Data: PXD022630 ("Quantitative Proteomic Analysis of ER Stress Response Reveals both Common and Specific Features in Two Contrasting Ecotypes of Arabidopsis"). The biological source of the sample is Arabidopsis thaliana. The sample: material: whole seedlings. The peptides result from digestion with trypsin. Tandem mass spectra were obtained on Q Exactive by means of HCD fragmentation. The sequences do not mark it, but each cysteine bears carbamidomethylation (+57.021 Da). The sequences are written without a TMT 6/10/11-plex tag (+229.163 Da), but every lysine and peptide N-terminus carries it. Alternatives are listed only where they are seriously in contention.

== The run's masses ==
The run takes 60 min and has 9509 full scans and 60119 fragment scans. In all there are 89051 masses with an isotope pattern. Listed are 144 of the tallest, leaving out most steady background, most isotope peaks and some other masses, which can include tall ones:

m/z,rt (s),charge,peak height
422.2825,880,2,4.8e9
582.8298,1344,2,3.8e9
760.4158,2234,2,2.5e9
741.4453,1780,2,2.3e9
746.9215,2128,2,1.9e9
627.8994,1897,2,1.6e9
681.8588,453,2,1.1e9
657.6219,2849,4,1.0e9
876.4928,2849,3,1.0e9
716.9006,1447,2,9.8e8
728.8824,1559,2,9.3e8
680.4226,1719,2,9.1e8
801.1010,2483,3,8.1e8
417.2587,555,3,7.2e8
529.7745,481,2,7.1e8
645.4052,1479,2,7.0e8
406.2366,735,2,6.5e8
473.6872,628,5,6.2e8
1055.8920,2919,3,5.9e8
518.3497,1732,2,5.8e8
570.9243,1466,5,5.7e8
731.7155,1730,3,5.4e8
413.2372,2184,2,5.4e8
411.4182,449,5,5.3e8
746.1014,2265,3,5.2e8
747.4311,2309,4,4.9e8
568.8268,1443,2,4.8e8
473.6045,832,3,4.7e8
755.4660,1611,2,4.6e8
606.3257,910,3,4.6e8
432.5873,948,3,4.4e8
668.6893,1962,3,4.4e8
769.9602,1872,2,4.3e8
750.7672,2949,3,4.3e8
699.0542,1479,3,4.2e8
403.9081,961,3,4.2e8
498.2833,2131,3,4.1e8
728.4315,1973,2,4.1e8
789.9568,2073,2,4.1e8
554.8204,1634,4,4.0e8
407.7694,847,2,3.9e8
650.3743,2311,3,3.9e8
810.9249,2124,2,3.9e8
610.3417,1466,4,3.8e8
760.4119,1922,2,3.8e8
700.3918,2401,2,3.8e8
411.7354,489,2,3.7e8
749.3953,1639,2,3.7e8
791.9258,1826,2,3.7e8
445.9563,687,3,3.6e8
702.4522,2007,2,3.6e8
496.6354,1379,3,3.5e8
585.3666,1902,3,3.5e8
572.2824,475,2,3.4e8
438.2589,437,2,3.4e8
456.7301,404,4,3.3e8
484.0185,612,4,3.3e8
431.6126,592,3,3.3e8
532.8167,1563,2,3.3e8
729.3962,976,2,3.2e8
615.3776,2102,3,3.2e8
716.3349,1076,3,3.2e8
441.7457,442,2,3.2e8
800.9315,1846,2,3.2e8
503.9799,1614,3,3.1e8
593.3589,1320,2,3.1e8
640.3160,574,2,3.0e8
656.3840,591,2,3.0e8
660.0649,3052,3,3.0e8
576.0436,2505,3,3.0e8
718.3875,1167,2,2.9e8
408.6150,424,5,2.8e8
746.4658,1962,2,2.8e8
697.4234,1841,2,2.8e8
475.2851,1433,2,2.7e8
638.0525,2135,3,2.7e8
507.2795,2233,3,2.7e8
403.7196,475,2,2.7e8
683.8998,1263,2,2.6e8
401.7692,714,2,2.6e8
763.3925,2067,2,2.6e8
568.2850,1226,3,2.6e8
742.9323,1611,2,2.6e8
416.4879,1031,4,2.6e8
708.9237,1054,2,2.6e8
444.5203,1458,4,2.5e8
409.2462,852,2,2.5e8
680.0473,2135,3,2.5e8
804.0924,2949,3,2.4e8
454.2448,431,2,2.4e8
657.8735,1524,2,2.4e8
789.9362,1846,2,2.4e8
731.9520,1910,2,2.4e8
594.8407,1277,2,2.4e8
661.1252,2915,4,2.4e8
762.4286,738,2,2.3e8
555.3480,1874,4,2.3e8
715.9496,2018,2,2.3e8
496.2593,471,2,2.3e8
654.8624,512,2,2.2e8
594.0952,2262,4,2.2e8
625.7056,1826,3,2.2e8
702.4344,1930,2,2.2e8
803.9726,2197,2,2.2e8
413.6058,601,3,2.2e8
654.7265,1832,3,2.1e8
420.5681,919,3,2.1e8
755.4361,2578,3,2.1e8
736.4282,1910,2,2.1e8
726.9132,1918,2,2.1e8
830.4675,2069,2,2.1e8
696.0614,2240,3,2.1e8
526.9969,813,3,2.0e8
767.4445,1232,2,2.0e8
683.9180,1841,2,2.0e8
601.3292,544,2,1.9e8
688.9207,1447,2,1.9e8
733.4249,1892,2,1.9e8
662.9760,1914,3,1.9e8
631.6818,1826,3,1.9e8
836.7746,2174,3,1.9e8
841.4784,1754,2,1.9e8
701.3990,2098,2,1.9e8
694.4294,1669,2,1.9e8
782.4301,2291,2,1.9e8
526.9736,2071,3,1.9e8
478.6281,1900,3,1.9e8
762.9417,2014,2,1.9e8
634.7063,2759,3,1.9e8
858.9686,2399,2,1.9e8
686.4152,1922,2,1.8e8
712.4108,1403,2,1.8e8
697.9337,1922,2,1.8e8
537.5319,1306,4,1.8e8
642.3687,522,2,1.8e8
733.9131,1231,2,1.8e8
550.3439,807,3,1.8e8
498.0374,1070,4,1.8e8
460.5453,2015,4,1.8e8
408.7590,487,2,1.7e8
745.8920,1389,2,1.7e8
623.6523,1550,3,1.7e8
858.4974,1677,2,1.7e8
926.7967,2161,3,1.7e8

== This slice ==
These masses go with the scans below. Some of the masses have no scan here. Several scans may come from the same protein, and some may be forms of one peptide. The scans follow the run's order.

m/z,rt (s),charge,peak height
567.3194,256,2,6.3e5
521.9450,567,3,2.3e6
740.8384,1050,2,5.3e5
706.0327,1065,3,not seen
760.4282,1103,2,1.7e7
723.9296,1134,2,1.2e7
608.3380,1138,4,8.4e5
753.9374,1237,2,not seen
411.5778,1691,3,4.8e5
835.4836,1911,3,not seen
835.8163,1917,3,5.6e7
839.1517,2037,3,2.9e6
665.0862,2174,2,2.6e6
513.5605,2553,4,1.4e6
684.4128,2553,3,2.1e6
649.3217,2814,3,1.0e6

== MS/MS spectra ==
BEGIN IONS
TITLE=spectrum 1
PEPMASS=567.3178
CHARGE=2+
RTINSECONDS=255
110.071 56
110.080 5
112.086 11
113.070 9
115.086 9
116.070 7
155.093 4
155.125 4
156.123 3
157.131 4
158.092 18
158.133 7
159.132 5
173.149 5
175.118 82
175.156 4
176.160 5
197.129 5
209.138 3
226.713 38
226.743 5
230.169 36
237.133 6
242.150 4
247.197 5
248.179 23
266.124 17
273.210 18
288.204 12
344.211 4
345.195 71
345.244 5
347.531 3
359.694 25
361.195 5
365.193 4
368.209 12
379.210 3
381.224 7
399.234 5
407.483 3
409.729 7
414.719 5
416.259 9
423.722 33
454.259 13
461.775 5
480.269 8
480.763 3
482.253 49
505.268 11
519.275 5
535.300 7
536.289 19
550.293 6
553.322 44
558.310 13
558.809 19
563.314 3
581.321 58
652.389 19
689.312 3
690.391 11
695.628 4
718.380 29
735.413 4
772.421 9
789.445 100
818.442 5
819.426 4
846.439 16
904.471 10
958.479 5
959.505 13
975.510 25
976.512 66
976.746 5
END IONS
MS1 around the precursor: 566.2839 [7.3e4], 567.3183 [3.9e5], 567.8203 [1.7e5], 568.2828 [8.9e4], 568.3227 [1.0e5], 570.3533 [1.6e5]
ID: DHVHQLR (confidence 0.99)
Protein: Mitogen-activated protein kinase 6 (MPK6, Q39026)
Peaks accounted for: 175.118 -> y1 +R; 288.204 -> y2 +L; 416.259 -> y3 +Q; 553.322 -> y4 +H; 652.389 -> y5 +V; 789.445 -> y6 +H; 345.195 -> b1 +D; 482.253 -> b2 +H; 581.321 -> b3 +V; 718.380 -> b4 +H; 359.694 -> b4^2+; 846.439 -> b5 +Q; 423.722 -> b5^2+; 480.269 -> b6^2+ +L; 158.092 -> y1-NH3; 399.234 -> y3-NH3; 535.300 -> y4-H2O; 536.289 -> y4-NH3; 772.421 -> y6-NH3; 563.314 -> b3-H2O; 414.719 -> b5-H2O^2+; 454.259 -> a2; 690.391 -> a4; 818.442 -> a5; 558.310 -> parent-H2O^2+; 558.809 -> parent-NH3^2+; 209.138 -> int. HV-CO; 237.133 -> int. HV; 242.150 -> int. QL; 266.124 -> int. HQ; 365.193 -> int. VHQ; 379.210 -> int. HQL; 110.071 -> imm. H; 112.086 -> imm. R-NH3; 230.169 -> tag ion; 480.763 -> b6^2+ M+1

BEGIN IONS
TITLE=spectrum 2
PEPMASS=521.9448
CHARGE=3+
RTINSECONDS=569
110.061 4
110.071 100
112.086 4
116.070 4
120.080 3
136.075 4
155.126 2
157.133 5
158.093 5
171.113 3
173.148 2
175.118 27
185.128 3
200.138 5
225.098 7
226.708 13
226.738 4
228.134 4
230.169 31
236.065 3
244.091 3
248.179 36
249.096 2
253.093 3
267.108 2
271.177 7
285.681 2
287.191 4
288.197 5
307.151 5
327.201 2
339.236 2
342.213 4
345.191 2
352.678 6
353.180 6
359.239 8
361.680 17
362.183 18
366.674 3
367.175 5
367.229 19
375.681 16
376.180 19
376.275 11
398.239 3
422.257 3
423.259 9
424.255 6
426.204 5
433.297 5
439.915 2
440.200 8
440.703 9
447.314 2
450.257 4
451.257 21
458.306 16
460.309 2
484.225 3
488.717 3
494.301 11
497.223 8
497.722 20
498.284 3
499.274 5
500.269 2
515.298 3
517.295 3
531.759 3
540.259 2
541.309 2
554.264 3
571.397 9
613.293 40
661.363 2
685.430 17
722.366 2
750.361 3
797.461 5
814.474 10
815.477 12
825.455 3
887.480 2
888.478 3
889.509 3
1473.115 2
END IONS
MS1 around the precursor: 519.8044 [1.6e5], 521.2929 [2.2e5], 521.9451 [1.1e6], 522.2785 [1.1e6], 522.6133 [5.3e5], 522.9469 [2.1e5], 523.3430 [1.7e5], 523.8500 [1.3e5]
ID: HMDHENIVAIR (confidence 0.99)
Protein: Mitogen-activated protein kinase 6 (MPK6, Q39026)
Peaks accounted for: 175.118 -> y1 +R; 288.197 -> y2 +I; 359.239 -> y3 +A; 458.306 -> y4 +V; 571.397 -> y5 +I; 685.430 -> y6 +N; 814.474 -> y7 +E; 367.229 -> b1 +H; 613.293 -> b3 +MD; 307.151 -> b3^2+; 750.361 -> b4 +H; 375.681 -> b4^2+; 440.200 -> b5^2+ +E; 497.223 -> b6^2+ +N; 158.093 -> y1-NH3; 271.177 -> y2-NH3; 342.213 -> y3-NH3; 797.461 -> y7-NH3; 366.674 -> b4-H2O^2+; 488.717 -> b6-NH3^2+; 339.236 -> a1; 722.366 -> a4; 157.133 -> int. AI-CO; 171.113 -> int. VA; 185.128 -> int. AI; 200.138 -> int. NI-CO; 225.098 -> int. DH-CO; 228.134 -> int. NI; 244.091 -> int. EN; 249.096 -> int. HE-H2O; 253.093 -> int. DH; 267.108 -> int. HE; 327.201 -> int. NIV; 398.239 -> int. NIVA; 110.071 -> imm. H; 112.086 -> imm. R-NH3; 230.169 -> tag ion

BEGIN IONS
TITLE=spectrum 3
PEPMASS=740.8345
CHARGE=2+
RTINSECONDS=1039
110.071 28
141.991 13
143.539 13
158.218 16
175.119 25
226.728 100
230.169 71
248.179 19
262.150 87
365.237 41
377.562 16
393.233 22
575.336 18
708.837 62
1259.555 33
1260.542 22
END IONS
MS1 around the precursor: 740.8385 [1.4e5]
ID: no reliable match

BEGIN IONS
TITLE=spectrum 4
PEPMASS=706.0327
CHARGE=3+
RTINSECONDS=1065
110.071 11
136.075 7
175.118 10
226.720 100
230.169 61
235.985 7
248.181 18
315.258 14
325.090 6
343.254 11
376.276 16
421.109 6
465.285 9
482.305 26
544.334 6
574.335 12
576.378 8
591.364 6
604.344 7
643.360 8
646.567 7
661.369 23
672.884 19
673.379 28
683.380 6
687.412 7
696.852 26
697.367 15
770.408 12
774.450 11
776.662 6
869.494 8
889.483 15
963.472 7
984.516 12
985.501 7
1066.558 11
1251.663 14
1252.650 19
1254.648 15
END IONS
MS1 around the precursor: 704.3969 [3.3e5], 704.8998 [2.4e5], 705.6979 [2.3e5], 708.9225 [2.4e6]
ID: VSTGSIDNQDVSSNPPLR via the M+1 peak (confidence 0.99)
Protein: hypothetical protein (AT9943_LOCUS15162, A0A7G2EYL9)
Peaks accounted for: 175.118 -> y1 +R; 482.305 -> y4 +PPL; 683.380 -> y6 +SN; 770.408 -> y7 +S; 869.494 -> y8 +V; 984.516 -> y9 +D; 574.335 -> b4; 661.369 -> b5 +S; 774.450 -> b6 +I; 889.483 -> b7 +D; 465.285 -> y4-NH3; 643.360 -> b5-H2O; 985.501 -> b8-H2O; 230.169 -> tag ion

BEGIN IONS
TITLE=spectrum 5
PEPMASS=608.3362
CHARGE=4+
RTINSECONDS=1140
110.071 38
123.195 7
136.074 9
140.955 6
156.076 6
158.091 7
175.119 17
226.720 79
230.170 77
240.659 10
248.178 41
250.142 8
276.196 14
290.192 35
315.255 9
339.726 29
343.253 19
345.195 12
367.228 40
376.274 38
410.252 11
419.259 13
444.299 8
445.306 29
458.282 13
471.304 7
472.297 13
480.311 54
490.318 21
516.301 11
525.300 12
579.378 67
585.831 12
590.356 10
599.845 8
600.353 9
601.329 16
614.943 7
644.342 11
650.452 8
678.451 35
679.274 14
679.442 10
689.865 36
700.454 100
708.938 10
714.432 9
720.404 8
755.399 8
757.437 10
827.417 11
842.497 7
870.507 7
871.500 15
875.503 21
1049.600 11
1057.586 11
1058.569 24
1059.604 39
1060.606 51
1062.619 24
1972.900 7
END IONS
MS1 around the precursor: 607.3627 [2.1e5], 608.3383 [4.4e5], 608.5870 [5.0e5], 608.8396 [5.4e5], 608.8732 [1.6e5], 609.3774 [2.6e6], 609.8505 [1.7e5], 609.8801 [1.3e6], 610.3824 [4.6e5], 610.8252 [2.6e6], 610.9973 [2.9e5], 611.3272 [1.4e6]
ID: HIVVVGSMGGTNPDHPLNK (confidence 0.99)
Protein: Uncharacterized protein At5g02240 (At5g02240, Q94EG6)
Peaks accounted for: 376.274 -> y1 +K; 490.318 -> y2 +N; 700.454 -> y4 +PL; 419.259 -> y5^2+ +H; 1049.600 -> y7 +PD; 525.300 -> y7^2+; 689.865 -> y11^2+; 827.417 -> y14^2+ +GSM; 367.228 -> b1 +H; 480.311 -> b2 +I; 240.659 -> b2^2+; 579.378 -> b3 +V; 290.192 -> b3^2+; 678.451 -> b4 +V; 339.726 -> b4^2+; 516.301 -> y7-H2O^2+; 650.452 -> a4; 110.071 -> imm. H; 230.170 -> tag ion

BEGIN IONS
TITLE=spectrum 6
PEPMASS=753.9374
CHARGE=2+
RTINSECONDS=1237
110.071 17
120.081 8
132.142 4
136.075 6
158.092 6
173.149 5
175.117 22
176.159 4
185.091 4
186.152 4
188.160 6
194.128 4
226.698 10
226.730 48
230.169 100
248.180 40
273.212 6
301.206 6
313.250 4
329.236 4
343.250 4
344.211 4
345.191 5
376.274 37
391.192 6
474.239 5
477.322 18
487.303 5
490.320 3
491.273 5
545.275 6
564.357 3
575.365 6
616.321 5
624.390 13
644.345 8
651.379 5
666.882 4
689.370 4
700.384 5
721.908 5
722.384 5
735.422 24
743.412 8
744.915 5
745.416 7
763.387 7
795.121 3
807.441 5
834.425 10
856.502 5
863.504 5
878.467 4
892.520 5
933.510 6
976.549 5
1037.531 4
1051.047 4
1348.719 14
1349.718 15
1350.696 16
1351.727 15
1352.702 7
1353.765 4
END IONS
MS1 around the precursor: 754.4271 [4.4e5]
ID: DGELVISSTK (confidence 0.99)
Protein: Prokaryotic-type class I peptide chain release factors domain-containing protein (AXX17_At1g56150, A0A178W3I9)
Peaks accounted for: 376.274 -> y1 +K; 477.322 -> y2 +T; 564.357 -> y3 +S; 651.379 -> y4 +S; 345.191 -> b1 +D; 644.345 -> b4 +GEL; 743.412 -> b5 +V; 856.502 -> b6 +I; 744.915 -> parent-H2O^2+; 745.416 -> parent-NH3^2+; 230.169 -> tag ion
Likely co-fragmented peptide: DEAAFAVAQK, 2+, precursor 754.43. Ions: 474.239 -> b2; 545.275 -> b3; 575.365 -> y3; 616.321 -> b4; 763.387 -> b5; 834.425 -> b6

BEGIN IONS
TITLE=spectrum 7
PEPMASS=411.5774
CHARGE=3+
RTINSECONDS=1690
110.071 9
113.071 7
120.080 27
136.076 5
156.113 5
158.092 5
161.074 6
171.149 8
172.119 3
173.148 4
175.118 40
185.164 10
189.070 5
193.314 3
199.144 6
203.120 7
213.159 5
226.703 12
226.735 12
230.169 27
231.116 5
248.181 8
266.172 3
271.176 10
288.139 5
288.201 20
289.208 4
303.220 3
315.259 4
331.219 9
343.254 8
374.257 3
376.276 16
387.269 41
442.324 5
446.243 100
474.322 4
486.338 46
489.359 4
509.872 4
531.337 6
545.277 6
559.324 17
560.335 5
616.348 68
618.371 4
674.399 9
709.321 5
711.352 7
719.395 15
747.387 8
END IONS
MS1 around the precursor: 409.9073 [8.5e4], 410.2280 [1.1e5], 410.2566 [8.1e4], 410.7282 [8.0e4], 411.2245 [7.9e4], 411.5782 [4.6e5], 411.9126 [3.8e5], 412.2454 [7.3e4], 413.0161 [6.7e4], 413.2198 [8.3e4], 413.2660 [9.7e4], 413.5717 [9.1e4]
ID: TDIGMVVIR (confidence 0.99)
Protein: Probable small nuclear ribonucleoprotein G (At2g23930, O82221)
Peaks accounted for: 175.118 -> y1 +R; 288.201 -> y2 +I; 387.269 -> y3 +V; 486.338 -> y4 +V; 674.399 -> y6 +GM; 331.219 -> b1 +T; 446.243 -> b2 +D; 559.324 -> b3 +I; 616.348 -> b4 +G; 747.387 -> b5 +M; 158.092 -> y1-NH3; 271.176 -> y2-NH3; 303.220 -> a1; 531.337 -> a3; 719.395 -> a5; 161.074 -> int. GM-CO; 171.149 -> int. VV-CO; 185.164 -> int. VI-CO; 189.070 -> int. GM; 199.144 -> int. VV; 203.120 -> int. MV-CO; 213.159 -> int. VI; 231.116 -> int. MV; 288.139 -> int. GMV; 230.169 -> tag ion; 289.208 -> y2 M+1; 560.335 -> b3 M+1

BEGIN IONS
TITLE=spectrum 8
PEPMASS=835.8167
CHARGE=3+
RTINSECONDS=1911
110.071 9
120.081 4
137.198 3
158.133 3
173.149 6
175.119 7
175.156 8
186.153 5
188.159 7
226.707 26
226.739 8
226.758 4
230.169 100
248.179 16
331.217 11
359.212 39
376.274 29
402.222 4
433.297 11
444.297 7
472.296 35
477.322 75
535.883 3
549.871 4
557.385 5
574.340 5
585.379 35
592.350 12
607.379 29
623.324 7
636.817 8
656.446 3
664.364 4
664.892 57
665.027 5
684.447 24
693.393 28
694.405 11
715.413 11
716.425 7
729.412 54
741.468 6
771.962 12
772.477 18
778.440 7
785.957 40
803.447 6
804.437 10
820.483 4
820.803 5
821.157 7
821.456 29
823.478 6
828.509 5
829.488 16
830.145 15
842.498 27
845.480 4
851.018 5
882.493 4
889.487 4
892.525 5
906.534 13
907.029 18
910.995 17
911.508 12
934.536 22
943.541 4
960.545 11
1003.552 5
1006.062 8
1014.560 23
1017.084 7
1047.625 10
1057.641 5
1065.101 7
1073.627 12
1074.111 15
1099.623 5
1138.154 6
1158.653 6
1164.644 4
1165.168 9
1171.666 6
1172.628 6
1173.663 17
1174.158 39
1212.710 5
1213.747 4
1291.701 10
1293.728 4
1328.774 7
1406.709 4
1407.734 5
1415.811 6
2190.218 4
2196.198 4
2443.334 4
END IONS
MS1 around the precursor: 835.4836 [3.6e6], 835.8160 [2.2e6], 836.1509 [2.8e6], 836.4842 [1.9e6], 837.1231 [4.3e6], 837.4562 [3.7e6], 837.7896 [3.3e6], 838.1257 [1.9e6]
ID: ELLVGKDDELLQTDTK via the M+1 peak (confidence 0.99)
Protein: Uncharacterized protein At5g02240 (At5g02240, Q94EG6)
Peaks accounted for: 376.274 -> y1 +K; 477.322 -> y2 +T; 592.350 -> y3 +D; 693.393 -> y4 +T; 821.456 -> y5 +Q; 934.536 -> y6 +L; 1047.625 -> y7 +L; 1291.701 -> y9 +DE; 1406.709 -> y10 +D; 882.493 -> y11^2+ +K; 910.995 -> y12^2+ +G; 960.545 -> y13^2+ +V; 1017.084 -> y14^2+ +L; 1073.627 -> y15^2+ +L; 359.212 -> b1 +E; 472.296 -> b2 +L; 585.379 -> b3 +L; 684.447 -> b4 +V; 741.468 -> b5 +G; 549.871 -> b6^2+ +K; 1213.747 -> b7 +D; 607.379 -> b7^2+; 1328.774 -> b8 +D; 664.892 -> b8^2+; 729.412 -> b9^2+ +E; 785.957 -> b10^2+ +L; 842.498 -> b11^2+ +L; 906.534 -> b12^2+ +Q; 1014.560 -> b14^2+ +TD; 1065.101 -> b15^2+ +T; 574.340 -> y3-H2O; 803.447 -> y5-H2O; 804.437 -> y5-NH3; 402.222 -> y5-H2O^2+; 1158.653 -> y8-H2O; 1006.062 -> b14-NH3^2+; 331.217 -> a1; 444.297 -> a2; 557.385 -> a3; 656.446 -> a4; 829.488 -> parent-H2O^3+; 230.169 -> tag ion; 694.405 -> y4 M+1; 907.029 -> b12^2+ M+1; 911.508 -> y12^2+ M+1; 1074.111 -> y15^2+ M+1; 1407.734 -> y10 M+1

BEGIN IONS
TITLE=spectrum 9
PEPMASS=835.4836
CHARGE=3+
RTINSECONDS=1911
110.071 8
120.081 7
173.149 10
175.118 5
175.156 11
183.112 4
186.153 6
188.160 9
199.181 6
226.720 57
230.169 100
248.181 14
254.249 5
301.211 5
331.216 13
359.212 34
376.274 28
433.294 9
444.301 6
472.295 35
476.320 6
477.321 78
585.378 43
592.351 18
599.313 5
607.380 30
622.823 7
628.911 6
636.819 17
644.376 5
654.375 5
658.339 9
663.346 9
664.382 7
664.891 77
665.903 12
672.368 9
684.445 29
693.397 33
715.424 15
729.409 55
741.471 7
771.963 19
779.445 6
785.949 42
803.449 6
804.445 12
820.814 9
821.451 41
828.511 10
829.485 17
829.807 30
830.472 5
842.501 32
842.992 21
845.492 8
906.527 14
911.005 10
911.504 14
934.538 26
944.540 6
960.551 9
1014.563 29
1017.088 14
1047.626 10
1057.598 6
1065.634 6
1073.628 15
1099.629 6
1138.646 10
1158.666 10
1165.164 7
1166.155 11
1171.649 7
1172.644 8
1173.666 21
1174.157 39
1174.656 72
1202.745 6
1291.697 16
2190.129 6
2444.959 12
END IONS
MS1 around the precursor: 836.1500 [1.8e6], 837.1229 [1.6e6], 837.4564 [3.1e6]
ID: ELLVGKDDELLQTDTK (confidence 0.99)
Protein: Uncharacterized protein At5g02240 (At5g02240, Q94EG6)
Peaks accounted for: 376.274 -> y1 +K; 477.321 -> y2 +T; 592.351 -> y3 +D; 693.397 -> y4 +T; 821.451 -> y5 +Q; 934.538 -> y6 +L; 1047.626 -> y7 +L; 1291.697 -> y9 +DE; 911.005 -> y12^2+ +GKD; 960.551 -> y13^2+ +V; 1017.088 -> y14^2+ +L; 1073.628 -> y15^2+ +L; 359.212 -> b1 +E; 472.295 -> b2 +L; 585.378 -> b3 +L; 684.445 -> b4 +V; 741.471 -> b5 +G; 607.380 -> b7^2+ +KD; 664.891 -> b8^2+ +D; 729.409 -> b9^2+ +E; 785.949 -> b10^2+ +L; 842.501 -> b11^2+ +L; 906.527 -> b12^2+ +Q; 1014.563 -> b14^2+ +TD; 803.449 -> y5-H2O; 804.445 -> y5-NH3; 1158.666 -> y8-H2O; 331.216 -> a1; 444.301 -> a2; 829.485 -> parent-H2O^3+; 829.807 -> parent-NH3^3+; 230.169 -> tag ion; 842.992 -> b11^2+ M+1; 911.504 -> y12^2+ M+1

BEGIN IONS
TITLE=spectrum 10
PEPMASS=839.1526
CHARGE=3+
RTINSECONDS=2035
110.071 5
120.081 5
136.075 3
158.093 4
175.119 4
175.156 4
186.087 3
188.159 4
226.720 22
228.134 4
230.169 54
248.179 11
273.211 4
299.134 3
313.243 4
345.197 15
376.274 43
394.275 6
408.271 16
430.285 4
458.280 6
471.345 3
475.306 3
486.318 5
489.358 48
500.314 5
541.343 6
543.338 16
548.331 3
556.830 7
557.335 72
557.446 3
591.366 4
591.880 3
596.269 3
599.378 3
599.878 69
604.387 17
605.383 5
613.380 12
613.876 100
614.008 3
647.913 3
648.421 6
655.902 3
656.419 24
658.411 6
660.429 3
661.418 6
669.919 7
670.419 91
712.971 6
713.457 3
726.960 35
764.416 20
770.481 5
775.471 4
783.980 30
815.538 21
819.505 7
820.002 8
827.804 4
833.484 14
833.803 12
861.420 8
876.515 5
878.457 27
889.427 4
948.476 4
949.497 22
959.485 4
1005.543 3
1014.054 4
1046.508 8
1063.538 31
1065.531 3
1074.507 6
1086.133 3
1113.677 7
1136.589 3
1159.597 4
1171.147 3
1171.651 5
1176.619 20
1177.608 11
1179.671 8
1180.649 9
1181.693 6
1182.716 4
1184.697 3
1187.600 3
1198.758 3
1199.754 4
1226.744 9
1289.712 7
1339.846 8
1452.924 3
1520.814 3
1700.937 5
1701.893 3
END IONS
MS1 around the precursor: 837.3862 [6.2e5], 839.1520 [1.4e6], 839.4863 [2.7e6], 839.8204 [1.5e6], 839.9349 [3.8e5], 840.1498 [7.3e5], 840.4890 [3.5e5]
ID: DLKPSNLLLNANCDLK (confidence 0.99)
Protein: Mitogen-activated protein kinase 6 (MPK6, Q39026) (or a close relative)
Peaks accounted for: 376.274 -> y1 +K; 489.358 -> y2 +L; 604.387 -> y3 +D; 764.416 -> y4 +C; 878.457 -> y5 +N; 949.497 -> y6 +A; 1063.538 -> y7 +N; 1176.619 -> y8 +L; 1289.712 -> y9 +L; 1086.133 -> y15^2+; 345.197 -> b1 +D; 458.280 -> b2 +L; 815.538 -> b3 +K; 408.271 -> b3^2+; 500.314 -> b5^2+ +PS; 557.335 -> b6^2+ +N; 1226.744 -> b7 +L; 613.876 -> b7^2+; 670.419 -> b8^2+ +L; 1452.924 -> b9 +L; 726.960 -> b9^2+; 783.980 -> b10^2+ +N; 819.505 -> b11^2+ +A; 876.515 -> b12^2+ +N; 1014.054 -> b14^2+ +CD; 471.345 -> y2-H2O; 1046.508 -> y7-NH3; 1159.597 -> y8-NH3; 548.331 -> b6-H2O^2+; 661.418 -> b8-H2O^2+; 775.471 -> b10-NH3^2+; 1005.543 -> b14-NH3^2+; 430.285 -> a2; 1198.758 -> a7; 833.484 -> parent-NH3^3+; 158.093 -> int. NA-CO; 186.087 -> int. NA; 228.134 -> int. NL; 299.134 -> int. PSN; 230.169 -> tag ion; 605.383 -> y3 M+1; 820.002 -> b11^2+ M+1; 1177.608 -> y8 M+1; 1199.754 -> a7 M+1

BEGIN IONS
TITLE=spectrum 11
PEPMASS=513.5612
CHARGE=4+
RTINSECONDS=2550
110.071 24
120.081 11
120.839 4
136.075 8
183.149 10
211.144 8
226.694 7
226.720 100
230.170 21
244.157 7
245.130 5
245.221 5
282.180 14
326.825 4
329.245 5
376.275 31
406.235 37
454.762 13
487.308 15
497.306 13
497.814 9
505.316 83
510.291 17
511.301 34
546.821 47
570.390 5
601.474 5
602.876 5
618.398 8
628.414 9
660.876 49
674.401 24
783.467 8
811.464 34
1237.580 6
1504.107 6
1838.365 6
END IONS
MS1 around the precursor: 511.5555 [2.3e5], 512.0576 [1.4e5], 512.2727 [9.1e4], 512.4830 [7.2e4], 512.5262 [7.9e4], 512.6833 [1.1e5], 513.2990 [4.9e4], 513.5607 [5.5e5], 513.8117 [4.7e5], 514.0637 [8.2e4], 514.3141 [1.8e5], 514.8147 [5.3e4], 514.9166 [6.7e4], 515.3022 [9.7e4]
ID: FPTVHPLAIDLIEK (confidence 0.99)
Protein: Mitogen-activated protein kinase 6 (MPK6, Q39026)
Peaks accounted for: 376.275 -> y1 +K; 505.316 -> y2 +E; 618.398 -> y3 +I; 674.401 -> b4; 811.464 -> b5 +H; 406.235 -> b5^2+; 454.762 -> b6^2+ +P; 511.301 -> b7^2+ +L; 546.821 -> b8^2+ +A; 660.876 -> b10^2+ +ID; 487.308 -> y2-H2O; 244.157 -> y2-H2O^2+; 783.467 -> a5; 183.149 -> int. PL-CO; 211.144 -> int. PL; 282.180 -> int. PLA; 510.291 -> int. PLAID; 110.071 -> imm. H; 120.081 -> imm. F; 230.170 -> tag ion

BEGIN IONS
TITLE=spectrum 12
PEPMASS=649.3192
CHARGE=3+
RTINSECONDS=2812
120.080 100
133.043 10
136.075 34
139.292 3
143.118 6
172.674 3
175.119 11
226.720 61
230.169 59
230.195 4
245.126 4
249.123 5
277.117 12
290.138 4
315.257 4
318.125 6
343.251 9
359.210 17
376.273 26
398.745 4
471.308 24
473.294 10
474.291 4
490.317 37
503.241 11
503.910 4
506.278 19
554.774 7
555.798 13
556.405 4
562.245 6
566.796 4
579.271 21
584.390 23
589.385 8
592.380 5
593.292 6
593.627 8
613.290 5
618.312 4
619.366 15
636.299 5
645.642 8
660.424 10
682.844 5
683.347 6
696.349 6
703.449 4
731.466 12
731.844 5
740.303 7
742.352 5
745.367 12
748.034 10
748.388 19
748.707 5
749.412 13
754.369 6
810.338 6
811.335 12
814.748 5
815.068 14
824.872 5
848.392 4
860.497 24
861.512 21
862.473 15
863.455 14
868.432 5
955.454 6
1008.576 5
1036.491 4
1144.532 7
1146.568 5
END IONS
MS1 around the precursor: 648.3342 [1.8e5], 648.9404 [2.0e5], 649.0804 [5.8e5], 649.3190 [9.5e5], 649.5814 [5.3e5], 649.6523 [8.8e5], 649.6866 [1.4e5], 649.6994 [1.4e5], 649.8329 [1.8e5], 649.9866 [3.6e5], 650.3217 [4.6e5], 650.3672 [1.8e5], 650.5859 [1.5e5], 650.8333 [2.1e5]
ID: LQLFEFEACPFCR (confidence 0.99)
Protein: hypothetical protein (AT9943_LOCUS15162, A0A7G2EYL9)
Peaks accounted for: 175.119 -> y1 +R; 579.271 -> y4 +PFC; 290.138 -> y4^2+; 810.338 -> y6 +AC; 343.251 -> b1 +L; 471.308 -> b2 +Q; 584.390 -> b3 +L; 731.466 -> b4 +F; 860.497 -> b5 +E; 318.125 -> y2-NH3; 562.245 -> y4-NH3; 315.257 -> a1; 556.405 -> a3; 120.080 -> imm. F; 133.043 -> imm. C(cam); 230.169 -> tag ion; 861.512 -> b5 M+1

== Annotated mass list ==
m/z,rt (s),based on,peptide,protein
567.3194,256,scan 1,DHVHQLR,MPK6
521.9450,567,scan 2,HMDHENIVAIR,MPK6
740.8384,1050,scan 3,not assigned,-
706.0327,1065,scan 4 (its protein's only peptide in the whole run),VSTGSIDNQDVSSNPPLR via the M+1 peak,hypothetical protein (A0A7G2EYL9) (rests on one peptide)
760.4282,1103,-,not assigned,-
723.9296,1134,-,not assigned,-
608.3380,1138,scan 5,HIVVVGSMGGTNPDHPLNK,At5g02240
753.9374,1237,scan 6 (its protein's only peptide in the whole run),DGELVISSTK,Prokaryotic-type class I peptide chain release factors domain-containing protein (A0A178W3I9) (rests on one peptide)
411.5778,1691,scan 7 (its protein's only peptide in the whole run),TDIGMVVIR,At2g23930 (rests on one peptide)
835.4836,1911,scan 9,ELLVGKDDELLQTDTK,At5g02240
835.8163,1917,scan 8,ELLVGKDDELLQTDTK via the M+1 peak,At5g02240
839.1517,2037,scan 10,DLKPSNLLLNANCDLK,MPK6 (or a close relative)
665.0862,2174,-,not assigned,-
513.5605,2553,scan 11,FPTVHPLAIDLIEK,MPK6
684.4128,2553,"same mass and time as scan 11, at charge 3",FPTVHPLAIDLIEK,MPK6
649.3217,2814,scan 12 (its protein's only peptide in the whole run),LQLFEFEACPFCR,hypothetical protein (A0A7G2EYL9) (rests on one peptide)

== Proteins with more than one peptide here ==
- Scans 1, 2, 10 and 11: 4 peptides of Mitogen-activated protein kinase 6 (MPK6, Q39026). These scans cover residues 116-126, 189-204, 268-274 and 314-327 of its 395 residues. 1 of the peptides could also come from a close relative.
- Scans 4 and 12: 2 peptides of hypothetical protein (AT9943_LOCUS15162, A0A7G2EYL9). These scans cover residues 754-784 of its 974 residues.
- Scans 5, 8 and 9: 2 peptides of Uncharacterized protein At5g02240 (At5g02240, Q94EG6). These scans cover residues 127-145 and 186-201 of its 253 residues.